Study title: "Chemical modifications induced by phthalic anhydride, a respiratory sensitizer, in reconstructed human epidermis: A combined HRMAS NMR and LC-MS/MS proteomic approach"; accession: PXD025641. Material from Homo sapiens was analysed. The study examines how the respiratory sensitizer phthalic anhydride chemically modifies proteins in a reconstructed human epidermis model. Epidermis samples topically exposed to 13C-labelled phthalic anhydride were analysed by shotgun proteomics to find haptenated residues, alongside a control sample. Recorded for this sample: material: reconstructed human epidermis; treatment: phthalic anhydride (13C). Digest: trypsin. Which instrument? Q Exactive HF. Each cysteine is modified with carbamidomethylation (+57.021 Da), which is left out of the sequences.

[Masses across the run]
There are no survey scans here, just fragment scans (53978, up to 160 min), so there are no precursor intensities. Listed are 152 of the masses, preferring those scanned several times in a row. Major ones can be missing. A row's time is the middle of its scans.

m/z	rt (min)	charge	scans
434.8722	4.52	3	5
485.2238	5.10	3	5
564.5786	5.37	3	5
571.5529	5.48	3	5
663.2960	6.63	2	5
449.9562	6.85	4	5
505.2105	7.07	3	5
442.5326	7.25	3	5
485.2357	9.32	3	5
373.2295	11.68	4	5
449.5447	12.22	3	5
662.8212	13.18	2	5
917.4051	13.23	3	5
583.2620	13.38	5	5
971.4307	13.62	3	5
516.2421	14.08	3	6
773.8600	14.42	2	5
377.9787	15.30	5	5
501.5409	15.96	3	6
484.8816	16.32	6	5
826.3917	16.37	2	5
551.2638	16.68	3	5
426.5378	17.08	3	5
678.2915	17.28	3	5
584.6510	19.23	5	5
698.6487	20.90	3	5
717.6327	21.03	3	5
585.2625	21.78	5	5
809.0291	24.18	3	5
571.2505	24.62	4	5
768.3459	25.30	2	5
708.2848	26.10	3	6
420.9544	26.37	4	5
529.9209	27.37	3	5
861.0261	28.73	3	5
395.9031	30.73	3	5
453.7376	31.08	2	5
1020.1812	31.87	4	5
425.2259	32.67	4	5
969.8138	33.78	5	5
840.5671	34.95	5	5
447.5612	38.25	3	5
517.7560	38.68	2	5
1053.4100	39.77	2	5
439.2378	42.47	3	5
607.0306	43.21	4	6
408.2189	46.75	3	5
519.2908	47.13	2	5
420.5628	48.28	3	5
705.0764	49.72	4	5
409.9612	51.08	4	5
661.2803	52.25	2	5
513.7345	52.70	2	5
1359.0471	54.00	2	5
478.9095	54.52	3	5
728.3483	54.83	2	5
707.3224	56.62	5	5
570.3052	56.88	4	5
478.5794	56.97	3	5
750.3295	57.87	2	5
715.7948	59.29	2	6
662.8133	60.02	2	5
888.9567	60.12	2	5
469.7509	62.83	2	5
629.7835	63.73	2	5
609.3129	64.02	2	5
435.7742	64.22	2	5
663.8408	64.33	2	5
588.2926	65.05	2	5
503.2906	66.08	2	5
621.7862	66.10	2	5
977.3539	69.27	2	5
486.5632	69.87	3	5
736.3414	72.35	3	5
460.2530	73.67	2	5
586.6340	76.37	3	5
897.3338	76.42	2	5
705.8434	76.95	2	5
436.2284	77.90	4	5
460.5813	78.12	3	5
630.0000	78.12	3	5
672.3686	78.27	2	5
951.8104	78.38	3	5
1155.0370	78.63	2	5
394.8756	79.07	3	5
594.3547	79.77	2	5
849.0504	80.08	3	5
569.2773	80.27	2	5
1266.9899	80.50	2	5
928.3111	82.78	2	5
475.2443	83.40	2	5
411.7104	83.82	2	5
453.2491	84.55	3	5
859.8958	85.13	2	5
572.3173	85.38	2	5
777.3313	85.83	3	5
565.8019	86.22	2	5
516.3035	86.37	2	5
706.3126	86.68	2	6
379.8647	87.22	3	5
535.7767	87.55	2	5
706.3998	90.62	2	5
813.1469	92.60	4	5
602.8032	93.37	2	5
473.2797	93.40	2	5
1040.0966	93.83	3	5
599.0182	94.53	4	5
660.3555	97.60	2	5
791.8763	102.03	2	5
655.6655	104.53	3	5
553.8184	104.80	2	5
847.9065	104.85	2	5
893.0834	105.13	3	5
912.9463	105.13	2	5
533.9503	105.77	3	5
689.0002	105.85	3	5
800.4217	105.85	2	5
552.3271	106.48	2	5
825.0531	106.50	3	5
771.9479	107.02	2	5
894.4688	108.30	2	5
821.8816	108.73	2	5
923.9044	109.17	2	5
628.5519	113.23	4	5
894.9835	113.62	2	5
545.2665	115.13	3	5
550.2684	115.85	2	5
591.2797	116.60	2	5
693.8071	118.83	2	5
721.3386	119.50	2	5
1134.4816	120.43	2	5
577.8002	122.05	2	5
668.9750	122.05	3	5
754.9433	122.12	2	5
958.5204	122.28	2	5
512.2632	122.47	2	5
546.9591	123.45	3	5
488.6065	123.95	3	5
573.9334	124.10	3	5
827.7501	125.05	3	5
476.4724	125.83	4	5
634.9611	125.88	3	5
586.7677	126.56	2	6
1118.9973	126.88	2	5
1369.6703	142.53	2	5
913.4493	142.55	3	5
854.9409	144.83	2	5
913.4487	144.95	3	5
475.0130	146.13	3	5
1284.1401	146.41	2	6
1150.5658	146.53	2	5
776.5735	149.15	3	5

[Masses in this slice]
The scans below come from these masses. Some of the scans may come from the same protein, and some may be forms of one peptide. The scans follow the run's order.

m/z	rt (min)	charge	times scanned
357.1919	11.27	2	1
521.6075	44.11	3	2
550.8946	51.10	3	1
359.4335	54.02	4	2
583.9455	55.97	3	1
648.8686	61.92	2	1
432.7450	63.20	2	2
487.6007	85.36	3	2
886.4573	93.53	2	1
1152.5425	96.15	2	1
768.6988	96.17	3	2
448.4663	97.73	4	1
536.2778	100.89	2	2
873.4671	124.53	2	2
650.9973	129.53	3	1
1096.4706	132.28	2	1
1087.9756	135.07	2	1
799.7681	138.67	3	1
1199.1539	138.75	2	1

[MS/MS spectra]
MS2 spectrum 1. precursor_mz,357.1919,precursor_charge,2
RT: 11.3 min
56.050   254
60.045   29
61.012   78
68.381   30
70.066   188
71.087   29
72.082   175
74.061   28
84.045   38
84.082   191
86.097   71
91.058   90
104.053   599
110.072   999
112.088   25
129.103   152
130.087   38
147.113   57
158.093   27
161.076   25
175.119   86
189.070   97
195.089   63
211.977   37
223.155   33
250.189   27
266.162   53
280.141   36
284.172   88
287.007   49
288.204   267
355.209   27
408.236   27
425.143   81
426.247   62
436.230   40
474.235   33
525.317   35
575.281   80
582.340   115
Peptide matches:
* MGVAAHK [0.99]
Source protein: Protein S100-A8 (S100A8, P05109)
Assigned peaks: 72.08 [immonium V], 84.08 [immonium K-NH3], 104.05 [immonium M], 110.07 [immonium H], 129.10 [y(1)-H2O], 130.09 [y(1)-NH3], 147.11 [y(1)], 161.08 [a(2)], 189.07 [b(2)], 266.16 [y(2)-H2O], 280.14 [internal-AAH], 284.17 [y(2)], 355.21 [y(3)], 408.24 [y(4)-H2O], 426.25 [y(4)], 525.32 [y(5)], 582.34 [y(6)]

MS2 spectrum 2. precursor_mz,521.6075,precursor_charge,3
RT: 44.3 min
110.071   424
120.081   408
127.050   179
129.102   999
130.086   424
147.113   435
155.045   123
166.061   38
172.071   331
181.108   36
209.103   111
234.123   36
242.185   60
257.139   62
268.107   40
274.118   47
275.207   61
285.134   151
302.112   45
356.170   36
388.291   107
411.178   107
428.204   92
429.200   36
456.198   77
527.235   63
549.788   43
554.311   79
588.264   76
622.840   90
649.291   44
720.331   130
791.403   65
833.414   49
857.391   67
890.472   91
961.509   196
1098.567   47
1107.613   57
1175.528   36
Peptide matches:
* GNFHAVYRDDLKK [0.99]
Source protein: Protein S100-A8 (S100A8, P05109)
Assigned peaks: 110.07 [immonium H], 120.08 [immonium F], 129.10 [y(1)-H2O], 130.09 [y(1)-NH3], 147.11 [y(1)], 155.05 [b(2)-NH3], 172.07 [b(2)], 181.11 [internal-HA-CO], 209.10 [internal-HA], 242.19 [internal-LK], 257.14 [internal-FH-CO], 275.21 [y(2)], 285.13 [internal-FH], 302.11 [b(3)-NH3], 356.17 [internal-FHA], 388.29 [y(3)], 428.20 [a(4)], 456.20 [b(4)], 527.24 [b(5)], 554.31 [y(9)^2+], 588.26 [b(10)^2+], 622.84 [y(10)^2+], 1107.61 [y(9)], 1175.53 [b(10)]

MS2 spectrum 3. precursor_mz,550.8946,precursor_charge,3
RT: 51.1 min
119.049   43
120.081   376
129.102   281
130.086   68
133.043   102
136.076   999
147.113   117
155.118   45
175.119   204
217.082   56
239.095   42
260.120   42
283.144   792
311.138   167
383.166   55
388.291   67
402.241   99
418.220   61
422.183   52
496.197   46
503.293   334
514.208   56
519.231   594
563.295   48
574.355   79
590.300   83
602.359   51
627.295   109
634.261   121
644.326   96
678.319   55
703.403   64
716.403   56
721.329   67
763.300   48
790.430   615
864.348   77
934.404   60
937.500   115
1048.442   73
Peptide matches:
* GSHTMLCTEDPCSR [0.99]
Source protein: Desmoglein-3 (DSG3, P32926)
Assigned peaks: 133.04 [immonium C(cam)], 175.12 [y(1)], 260.12 [y(4)^2+], 383.17 [b(4)], 422.18 [y(3)], 496.20 [b(5)-H2O], 514.21 [b(5)], 519.23 [y(4)], 627.30 [b(6)], 634.26 [y(5)], 763.30 [y(6)], 864.35 [y(7)]
Probable second peptide in the scan: RFNTANDDNVTQVR [z=3] - 418.22 [b(3)], 503.29 [y(4)], 590.30 [b(5)], 602.36 [y(5)], 716.40 [y(6)], 934.40 [b(8)], 1048.44 [b(9)]

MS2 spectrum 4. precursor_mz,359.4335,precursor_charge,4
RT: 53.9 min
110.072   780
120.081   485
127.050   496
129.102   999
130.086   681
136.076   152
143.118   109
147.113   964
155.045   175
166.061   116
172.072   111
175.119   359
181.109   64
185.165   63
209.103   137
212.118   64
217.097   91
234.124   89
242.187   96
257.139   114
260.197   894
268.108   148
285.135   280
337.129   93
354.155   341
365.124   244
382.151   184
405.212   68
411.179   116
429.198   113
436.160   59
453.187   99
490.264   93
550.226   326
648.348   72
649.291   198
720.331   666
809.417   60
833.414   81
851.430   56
Compared with scan 2, this peptide measures about 128.10 Da lighter. Shared peaks include that scan's b(2) and y(1). Shifted by that mass, divided by the ion's charge: scan 2's y(3) to 260.20 (y(2) here), y(9)^2+ to 490.26 (y(8)^2+ here).
Peptide matches:
* GNFHAVYRDDLK [0.90]
Source protein: Protein S100-A8 (S100A8, P05109)
Assigned peaks: 110.07 [immonium H], 120.08 [immonium F], 129.10 [y(1)-H2O], 130.09 [y(1)-NH3], 136.08 [immonium Y], 147.11 [y(1)], 155.05 [b(2)-NH3], 172.07 [b(2)], 181.11 [internal-HA-CO], 209.10 [internal-HA], 242.19 [y(2)-H2O], 257.14 [internal-FH-CO], 260.20 [y(2)], 285.14 [internal-FH], 405.21 [y(6)^2+], 490.26 [y(8)^2+], 550.23 [internal-YRDD], 809.42 [y(6)]

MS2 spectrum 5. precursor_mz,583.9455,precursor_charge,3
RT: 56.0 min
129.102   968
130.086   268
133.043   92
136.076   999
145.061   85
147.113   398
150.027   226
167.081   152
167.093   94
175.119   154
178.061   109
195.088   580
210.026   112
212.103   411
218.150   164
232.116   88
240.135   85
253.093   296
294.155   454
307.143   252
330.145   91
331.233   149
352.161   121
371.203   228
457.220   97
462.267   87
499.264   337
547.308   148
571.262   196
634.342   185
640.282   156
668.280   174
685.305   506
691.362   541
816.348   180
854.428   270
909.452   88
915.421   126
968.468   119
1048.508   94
Peptide matches:
* GHVYNNPNYGSSELAK [0.99]
Source protein: Arylacetamide deacetylase (AADAC, P22760)
Assigned peaks: 129.10 [y(1)-H2O], 130.09 [y(1)-NH3], 136.08 [immonium Y], 145.06 [internal-GS], 147.11 [y(1)], 167.09 [a(2)], 195.09 [b(2)], 212.10 [internal-NP], 218.15 [y(2)], 294.16 [b(3)], 331.23 [y(3)], 457.22 [b(4)], 547.31 [y(5)], 571.26 [b(5)], 634.34 [y(6)], 668.28 [b(6)-NH3], 685.31 [b(6)], 691.36 [y(7)], 854.43 [y(8)], 968.47 [y(9)]

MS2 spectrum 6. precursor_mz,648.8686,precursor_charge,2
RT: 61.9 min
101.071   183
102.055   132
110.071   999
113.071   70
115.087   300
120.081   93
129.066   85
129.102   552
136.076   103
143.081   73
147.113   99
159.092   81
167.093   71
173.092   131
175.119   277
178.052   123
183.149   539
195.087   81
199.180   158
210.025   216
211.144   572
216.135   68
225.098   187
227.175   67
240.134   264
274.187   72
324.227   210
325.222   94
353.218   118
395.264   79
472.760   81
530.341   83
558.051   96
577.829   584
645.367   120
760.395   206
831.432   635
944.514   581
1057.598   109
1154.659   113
Peptide matches:
* AAPLLADDNKLR [0.99]
Source protein: Arylacetamide deacetylase (AADAC, P22760)
Assigned peaks: 115.09 [a(2)], 143.08 [b(2)], 175.12 [y(1)], 183.15 [internal-PL-CO], 199.18 [internal-LL-CO], 211.14 [internal-PL], 227.18 [internal-LL], 240.13 [b(3)], 324.23 [internal-PLL], 325.22 [a(4)], 353.22 [b(4)], 395.26 [internal-APLL], 472.76 [y(8)^2+], 530.34 [y(4)], 577.83 [y(10)^2+], 645.37 [y(5)], 760.40 [y(6)], 831.43 [y(7)], 944.51 [y(8)], 1057.60 [y(9)], 1154.66 [y(10)]

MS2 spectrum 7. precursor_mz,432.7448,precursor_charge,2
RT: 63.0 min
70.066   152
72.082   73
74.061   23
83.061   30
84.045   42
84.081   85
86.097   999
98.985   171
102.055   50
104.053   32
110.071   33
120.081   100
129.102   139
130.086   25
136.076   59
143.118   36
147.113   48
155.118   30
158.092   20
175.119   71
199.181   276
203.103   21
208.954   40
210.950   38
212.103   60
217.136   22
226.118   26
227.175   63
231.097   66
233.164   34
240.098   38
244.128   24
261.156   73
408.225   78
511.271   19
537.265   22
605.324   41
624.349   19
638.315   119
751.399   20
Peptide matches:
* LLTEFNK [0.99]
Source protein: Serpin B3 (SERPINB3, P29508) (or a close relative)
Assigned peaks: 74.06 [immonium T], 84.05 [immonium E-H2O], 84.08 [immonium K-NH3], 86.10 [immonium L/I], 102.06 [immonium E], 120.08 [immonium F], 129.10 [y(1)-H2O], 130.09 [y(1)-NH3], 147.11 [y(1)], 199.18 [a(2)], 203.10 [internal-TE-CO], 227.18 [b(2)], 231.10 [internal-TE], 244.13 [y(2)-NH3], 261.16 [y(2)], 408.23 [y(3)], 537.27 [y(4)], 638.32 [y(5)], 751.40 [y(6)]

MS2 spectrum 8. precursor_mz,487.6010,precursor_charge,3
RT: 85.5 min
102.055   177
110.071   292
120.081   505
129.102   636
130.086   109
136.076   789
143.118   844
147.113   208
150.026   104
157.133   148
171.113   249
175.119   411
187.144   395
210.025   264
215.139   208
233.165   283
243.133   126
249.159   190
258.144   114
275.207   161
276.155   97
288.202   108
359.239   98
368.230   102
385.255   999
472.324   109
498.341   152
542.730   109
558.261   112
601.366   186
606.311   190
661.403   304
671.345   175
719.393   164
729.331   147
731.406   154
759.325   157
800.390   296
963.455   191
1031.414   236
Peptide matches:
* TNREGLEYIPLR [0.99]
Source protein: Delta(24)-sterol reductase (DHCR24, Q15392)
Assigned peaks: 102.06 [immonium E], 136.08 [immonium Y], 175.12 [y(1)], 288.20 [y(2)], 368.23 [y(3)-NH3], 385.26 [y(3)], 498.34 [y(4)], 558.26 [b(5)], 661.40 [y(5)], 671.35 [b(6)], 800.39 [b(7)], 963.46 [b(8)]

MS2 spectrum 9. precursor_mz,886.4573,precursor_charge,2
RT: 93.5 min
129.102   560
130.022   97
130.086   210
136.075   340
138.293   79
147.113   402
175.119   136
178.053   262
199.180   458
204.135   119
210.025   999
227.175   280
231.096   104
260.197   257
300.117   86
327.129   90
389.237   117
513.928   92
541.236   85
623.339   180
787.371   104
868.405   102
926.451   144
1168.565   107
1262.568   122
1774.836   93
Peptide matches:
* LLTEFNKSTDAYELK [0.99]
Source protein: Serpin B3 (SERPINB3, P29508) (or a close relative)
Assigned peaks: 129.10 [y(1)-H2O], 130.09 [y(1)-NH3], 136.08 [immonium Y], 147.11 [y(1)], 199.18 [a(2)], 227.18 [b(2)], 231.10 [internal-TE], 260.20 [y(2)], 389.24 [y(3)], 623.34 [y(5)], 926.45 [y(8)]

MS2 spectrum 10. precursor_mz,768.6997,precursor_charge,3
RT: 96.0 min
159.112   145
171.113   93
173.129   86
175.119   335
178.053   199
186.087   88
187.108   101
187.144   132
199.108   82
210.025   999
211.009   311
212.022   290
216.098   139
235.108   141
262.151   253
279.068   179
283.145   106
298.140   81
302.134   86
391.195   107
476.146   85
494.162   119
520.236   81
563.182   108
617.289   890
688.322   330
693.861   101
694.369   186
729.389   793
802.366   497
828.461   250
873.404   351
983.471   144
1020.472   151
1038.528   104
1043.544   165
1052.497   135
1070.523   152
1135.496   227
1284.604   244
Peptide matches:
* KFYQTSVESVDFANAPEESR [0.99]
Source protein: Serpin B3 (SERPINB3, P29508)
Assigned peaks: 159.11 [internal-SV-CO], 175.12 [y(1)], 186.09 [internal-AN], 187.11 [internal-SV], 262.15 [y(2)], 298.14 [internal-APE], 302.13 [internal-SVD], 391.20 [y(3)], 520.24 [y(4)], 617.29 [y(5)], 688.32 [y(6)], 802.37 [y(7)], 873.40 [y(8)], 983.47 [b(8)], 1020.47 [y(9)], 1052.50 [b(9)-H2O], 1070.52 [b(9)], 1135.50 [y(10)], 1284.60 [b(11)]

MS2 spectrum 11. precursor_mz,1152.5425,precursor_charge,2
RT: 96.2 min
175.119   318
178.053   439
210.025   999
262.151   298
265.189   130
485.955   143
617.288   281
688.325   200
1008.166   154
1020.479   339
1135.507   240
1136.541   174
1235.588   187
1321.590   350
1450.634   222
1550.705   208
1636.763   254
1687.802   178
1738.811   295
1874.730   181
Same neutral mass as scan 10, at another charge and at about the same time. Shared peaks include scan 10's y(1), y(2), y(5), y(6), y(9) and y(10).
Peptide matches:
* KFYQTSVESVDFANAPEESR [0.90]
Source protein: Serpin B3 (SERPINB3, P29508)
Assigned peaks: 175.12 [y(1)], 262.15 [y(2)], 617.29 [y(5)], 688.33 [y(6)], 1020.48 [y(9)], 1135.51 [y(10)], 1321.59 [y(12)], 1450.63 [y(13)], 1636.76 [y(15)], 1687.80 [b(15)]

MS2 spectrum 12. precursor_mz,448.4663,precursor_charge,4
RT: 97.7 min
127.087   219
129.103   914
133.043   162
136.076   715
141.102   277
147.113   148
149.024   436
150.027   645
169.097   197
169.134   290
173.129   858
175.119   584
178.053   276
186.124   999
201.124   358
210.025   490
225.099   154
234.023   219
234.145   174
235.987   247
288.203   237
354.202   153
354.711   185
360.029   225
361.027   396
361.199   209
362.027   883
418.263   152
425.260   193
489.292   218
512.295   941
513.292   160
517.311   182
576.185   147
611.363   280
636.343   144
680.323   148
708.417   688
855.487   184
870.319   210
Peptide matches:
* NVCYDHFFPVSHIR [0.99]
Source protein: Gap junction beta-6 protein (GJB6, O95452)
Assigned peaks: 133.04 [immonium C(cam)], 136.08 [immonium Y], 175.12 [y(1)], 186.12 [a(2)], 288.20 [y(2)], 354.71 [y(6)^2+], 425.26 [y(3)], 512.30 [y(4)], 576.19 [internal-CYDH], 611.36 [y(5)], 708.42 [y(6)], 855.49 [y(7)]

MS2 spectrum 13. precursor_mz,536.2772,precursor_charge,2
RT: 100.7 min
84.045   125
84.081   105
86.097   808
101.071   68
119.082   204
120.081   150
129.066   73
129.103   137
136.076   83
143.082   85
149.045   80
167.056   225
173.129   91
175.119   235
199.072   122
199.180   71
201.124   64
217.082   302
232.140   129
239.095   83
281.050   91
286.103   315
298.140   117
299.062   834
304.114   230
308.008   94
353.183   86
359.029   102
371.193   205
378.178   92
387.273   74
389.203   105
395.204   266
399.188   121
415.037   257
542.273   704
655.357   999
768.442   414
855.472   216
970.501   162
Peptide matches:
* TN[+0.9840]SILFYGR [0.99]
Source protein: Serpin B3 (SERPINB3, P29508) (or a close relative)
Assigned peaks: 86.10 [immonium L/I], 120.08 [immonium F], 136.08 [immonium Y], 173.13 [internal-SI-CO], 175.12 [y(1)], 199.07 [b(2)-H2O], 201.12 [internal-SI], 217.08 [b(2)], 232.14 [y(2)], 286.10 [b(3)-H2O], 304.11 [b(3)], 378.18 [y(3)-NH3], 395.20 [y(3)], 399.19 [b(4)-H2O], 542.27 [y(4)], 655.36 [y(5)], 768.44 [y(6)], 855.47 [y(7)], 970.50 [y(8)]

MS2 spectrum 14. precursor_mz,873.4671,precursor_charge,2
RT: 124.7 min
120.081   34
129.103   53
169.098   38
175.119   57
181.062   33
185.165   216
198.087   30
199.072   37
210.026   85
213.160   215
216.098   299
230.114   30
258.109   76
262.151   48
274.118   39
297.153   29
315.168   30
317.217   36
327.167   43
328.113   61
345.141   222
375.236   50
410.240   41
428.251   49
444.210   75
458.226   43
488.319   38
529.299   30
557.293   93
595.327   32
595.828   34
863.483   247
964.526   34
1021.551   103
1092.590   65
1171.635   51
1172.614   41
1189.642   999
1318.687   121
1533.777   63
Peptide matches:
* IVSQEPAGTPMFLLSR [0.99]
Source protein: Desmoglein-3 (DSG3, P32926)
Assigned peaks: 120.08 [immonium F], 169.10 [internal-PA], 175.12 [y(1)], 185.17 [a(2)], 198.09 [internal-SQ-H2O], 213.16 [b(2)], 216.10 [internal-SQ], 230.11 [internal-AGT], 258.11 [internal-QE], 262.15 [y(2)], 315.17 [internal-VSQ], 327.17 [internal-PAGT], 345.14 [internal-SQE], 375.24 [y(3)], 410.24 [b(4)-H2O], 428.25 [b(4)], 444.21 [internal-VSQE], 488.32 [y(4)], 529.30 [a(5)], 557.29 [b(5)], 595.33 [y(11)^2+], 595.83 [y(11)^2+ iso1], 863.48 [y(7)], 964.53 [y(8)], 1021.55 [y(9)], 1092.59 [y(10)], 1171.64 [y(11)-H2O], 1172.61 [y(11)-NH3], 1189.64 [y(11)], 1318.69 [y(12)], 1533.78 [y(14)]

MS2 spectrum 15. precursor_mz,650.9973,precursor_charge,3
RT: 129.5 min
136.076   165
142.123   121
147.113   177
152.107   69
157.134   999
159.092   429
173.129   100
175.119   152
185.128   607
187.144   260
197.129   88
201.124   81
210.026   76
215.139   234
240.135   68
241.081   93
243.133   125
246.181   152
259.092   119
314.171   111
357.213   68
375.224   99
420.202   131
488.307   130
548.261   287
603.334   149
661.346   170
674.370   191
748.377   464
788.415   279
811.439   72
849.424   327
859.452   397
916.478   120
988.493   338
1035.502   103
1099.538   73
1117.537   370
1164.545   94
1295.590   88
Peptide matches:
* LTAEKLMEWTSLQNMR [0.99]
Source protein: Serpin B3 (SERPINB3, P29508) (or a close relative)
Assigned peaks: 159.09 [immonium W], 175.12 [y(1)], 187.14 [a(2)], 197.13 [b(2)-H2O], 215.14 [b(2)], 420.20 [y(3)], 548.26 [y(4)], 661.35 [y(5)], 748.38 [y(6)], 849.42 [y(7)], 916.48 [b(8)], 1035.50 [y(8)], 1164.55 [y(9)], 1295.59 [y(10)]

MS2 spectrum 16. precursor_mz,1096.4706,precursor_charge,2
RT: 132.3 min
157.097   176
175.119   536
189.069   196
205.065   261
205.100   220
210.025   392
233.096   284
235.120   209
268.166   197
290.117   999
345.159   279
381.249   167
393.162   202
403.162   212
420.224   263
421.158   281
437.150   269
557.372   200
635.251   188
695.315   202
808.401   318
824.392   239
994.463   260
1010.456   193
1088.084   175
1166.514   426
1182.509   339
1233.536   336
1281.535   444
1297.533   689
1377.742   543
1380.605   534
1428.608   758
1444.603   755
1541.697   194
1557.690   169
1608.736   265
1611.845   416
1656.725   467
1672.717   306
Peptide matches:
* TMGM[+15.9949]VDIFN[+0.9840]GDADLSGMTGSR [0.70]
* TMGMVDIFN[+0.9840]GDADLSGM[+15.9949]TGSR [0.25]
The fragments leave the site open.
Source protein: Serpin B3 (SERPINB3, P29508)
Assigned peaks (first sequence): 175.12 [y(1)], 189.07 [internal-MG], 205.07 [internal-GM[+15.9949]], 205.10 [a(2)], 233.10 [b(2)], 290.12 [b(3)], 420.22 [y(4)], 437.15 [b(4)], 695.32 [y(7)], 808.40 [y(8)], 994.46 [y(10)], 1166.51 [y(12)], 1281.54 [y(13)], 1428.61 [y(14)], 1541.70 [y(15)], 1656.73 [y(16)]

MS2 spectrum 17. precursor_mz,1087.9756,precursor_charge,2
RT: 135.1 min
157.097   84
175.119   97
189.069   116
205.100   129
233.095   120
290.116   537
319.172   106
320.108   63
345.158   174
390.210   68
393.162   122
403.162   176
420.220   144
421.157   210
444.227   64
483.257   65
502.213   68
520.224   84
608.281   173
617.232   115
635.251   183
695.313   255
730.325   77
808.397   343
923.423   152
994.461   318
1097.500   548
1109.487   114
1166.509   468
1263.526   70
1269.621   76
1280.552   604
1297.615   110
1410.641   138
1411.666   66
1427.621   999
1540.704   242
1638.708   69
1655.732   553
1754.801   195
Peptide matches:
* TMGMVDIFNGDADLSGMTGSR [0.99]
Source protein: Serpin B3 (SERPINB3, P29508)
Assigned peaks: 175.12 [y(1)], 189.07 [internal-MG], 205.10 [a(2)], 233.10 [b(2)], 290.12 [b(3)], 319.17 [y(3)], 320.11 [internal-MGM], 393.16 [a(4)], 403.16 [internal-GMVD], 420.22 [y(4)], 421.16 [b(4)], 502.21 [b(5)-H2O], 520.22 [b(5)], 608.28 [y(6)], 635.25 [b(6)], 695.31 [y(7)], 730.33 [b(7)-H2O], 808.40 [y(8)], 923.42 [y(9)], 994.46 [y(10)], 1109.49 [y(11)], 1166.51 [y(12)], 1263.53 [y(13)-NH3], 1280.55 [y(13)], 1427.62 [y(14)], 1540.70 [y(15)], 1638.71 [y(16)-NH3], 1655.73 [y(16)], 1754.80 [y(17)]

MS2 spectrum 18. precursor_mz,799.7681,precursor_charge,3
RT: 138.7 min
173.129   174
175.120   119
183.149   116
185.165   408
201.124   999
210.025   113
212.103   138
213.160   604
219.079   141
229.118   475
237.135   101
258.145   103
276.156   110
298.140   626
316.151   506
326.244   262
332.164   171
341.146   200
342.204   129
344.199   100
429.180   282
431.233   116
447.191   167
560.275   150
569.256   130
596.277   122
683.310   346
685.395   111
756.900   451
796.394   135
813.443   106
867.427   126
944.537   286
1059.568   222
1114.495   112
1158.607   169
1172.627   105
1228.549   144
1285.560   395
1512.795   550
Peptide matches:
* DLSMIVLLPNEIDGLQKLEEK [0.90]
Source protein: Serpin B3 (SERPINB3, P29508) (or a close relative)
Assigned peaks: 185.17 [internal-IV-CO], 201.12 [a(2)], 212.10 [internal-PN], 213.16 [internal-IV], 219.08 [internal-SM], 229.12 [b(2)], 258.15 [y(2)-H2O], 276.16 [y(2)], 298.14 [b(3)-H2O], 316.15 [b(3)], 326.24 [internal-IVL], 332.16 [internal-LSM], 341.15 [internal-PNE], 344.20 [internal-MIV], 429.18 [b(4)-H2O], 431.23 [internal-SMIV], 447.19 [b(4)], 560.28 [b(5)], 569.26 [internal-PNEID], 756.90 [y(13)^2+], 813.44 [y(14)^2+], 944.54 [y(8)], 1059.57 [y(9)], 1512.80 [y(13)]

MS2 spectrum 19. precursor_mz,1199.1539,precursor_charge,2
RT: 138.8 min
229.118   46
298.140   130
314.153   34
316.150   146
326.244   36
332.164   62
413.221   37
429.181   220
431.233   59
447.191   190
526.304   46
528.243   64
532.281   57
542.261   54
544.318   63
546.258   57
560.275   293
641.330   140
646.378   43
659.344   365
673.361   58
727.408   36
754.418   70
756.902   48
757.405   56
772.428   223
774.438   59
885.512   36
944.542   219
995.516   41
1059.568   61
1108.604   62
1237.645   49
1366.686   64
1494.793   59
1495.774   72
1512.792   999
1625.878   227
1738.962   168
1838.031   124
The same neutral mass as scan 18, in a different charge state and at about the same time. The peaks in common include scan 18's b(2), b(3), b(4), b(5), y(8), y(9), y(13) and y(13)^2+.
Peptide matches:
* DLSMIVLLPNEIDGLQKLEEK [0.99]
Source protein: Serpin B3 (SERPINB3, P29508) (or a close relative)
Assigned peaks: 229.12 [b(2)], 298.14 [b(3)-H2O], 314.15 [internal-LSM-H2O], 316.15 [b(3)], 326.24 [internal-IVL], 332.16 [internal-LSM], 429.18 [b(4)-H2O], 431.23 [internal-SMIV], 447.19 [b(4)], 532.28 [a(5)], 542.26 [b(5)-H2O], 560.28 [b(5)], 641.33 [b(6)-H2O], 646.38 [y(5)], 659.34 [b(6)], 754.42 [b(7)-H2O], 756.90 [y(13)^2+], 757.41 [y(6)-NH3], 772.43 [b(7)], 774.44 [y(6)], 885.51 [b(8)], 944.54 [y(8)], 1059.57 [y(9)], 1494.79 [y(13)-H2O], 1495.77 [y(13)-NH3], 1512.79 [y(13)], 1625.88 [y(14)], 1738.96 [y(15)], 1838.03 [y(16)]

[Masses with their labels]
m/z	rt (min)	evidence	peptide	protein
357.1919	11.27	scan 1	MGVAAHK	S100A8
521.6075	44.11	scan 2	GNFHAVYRDDLKK	S100A8
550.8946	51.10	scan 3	GSHTMLCTEDPCSR	DSG3
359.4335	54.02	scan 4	GNFHAVYRDDLK	S100A8
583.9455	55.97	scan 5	GHVYNNPNYGSSELAK	AADAC
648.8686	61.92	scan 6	AAPLLADDNKLR	AADAC
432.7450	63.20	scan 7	LLTEFNK	SERPINB3 (or a close relative)
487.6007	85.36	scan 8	TNREGLEYIPLR	DHCR24
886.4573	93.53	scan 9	LLTEFNKSTDAYELK	SERPINB3 (or a close relative)
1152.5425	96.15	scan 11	KFYQTSVESVDFANAPEESR	SERPINB3
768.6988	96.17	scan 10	KFYQTSVESVDFANAPEESR	SERPINB3
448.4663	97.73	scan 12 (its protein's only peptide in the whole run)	NVCYDHFFPVSHIR	GJB6 (rests on one peptide)
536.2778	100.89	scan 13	TN[+0.9840]SILFYGR	SERPINB3 (or a close relative)
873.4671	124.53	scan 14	IVSQEPAGTPMFLLSR	DSG3
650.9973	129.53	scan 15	LTAEKLMEWTSLQNMR	SERPINB3 (or a close relative)
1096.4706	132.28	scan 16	TMGM[+15.9949]VDIFN[+0.9840]GDADLSGMTGSR (site uncertain)	SERPINB3
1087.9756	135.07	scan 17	TMGMVDIFNGDADLSGMTGSR	SERPINB3
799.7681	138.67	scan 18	DLSMIVLLPNEIDGLQKLEEK	SERPINB3 (or a close relative)
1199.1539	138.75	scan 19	DLSMIVLLPNEIDGLQKLEEK	SERPINB3 (or a close relative)

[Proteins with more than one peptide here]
- Scans 1, 2 and 4: 3 peptides of Protein S100-A8 (S100A8, P05109). These scans cover residues 24-36 and 78-84 of its 93 residues.
- Scans 3 and 14: 2 peptides of Desmoglein-3 (DSG3, P32926). These scans cover residues 198-213 and 984-997 of its 999 residues.
- Scans 5 and 6: 2 peptides of Arylacetamide deacetylase (AADAC, P22760). These scans cover residues 294-309 and 319-330 of its 399 residues.
- Scans 7, 9, 10, 11, 13, 15, 16, 17, 18 and 19: 7 peptides of Serpin B3 (SERPINB3, P29508). These scans cover residues 88-102, 125-144, 240-276, 301-321 and 378-386 of its 390 residues. 5 of the peptides could also come from a close relative.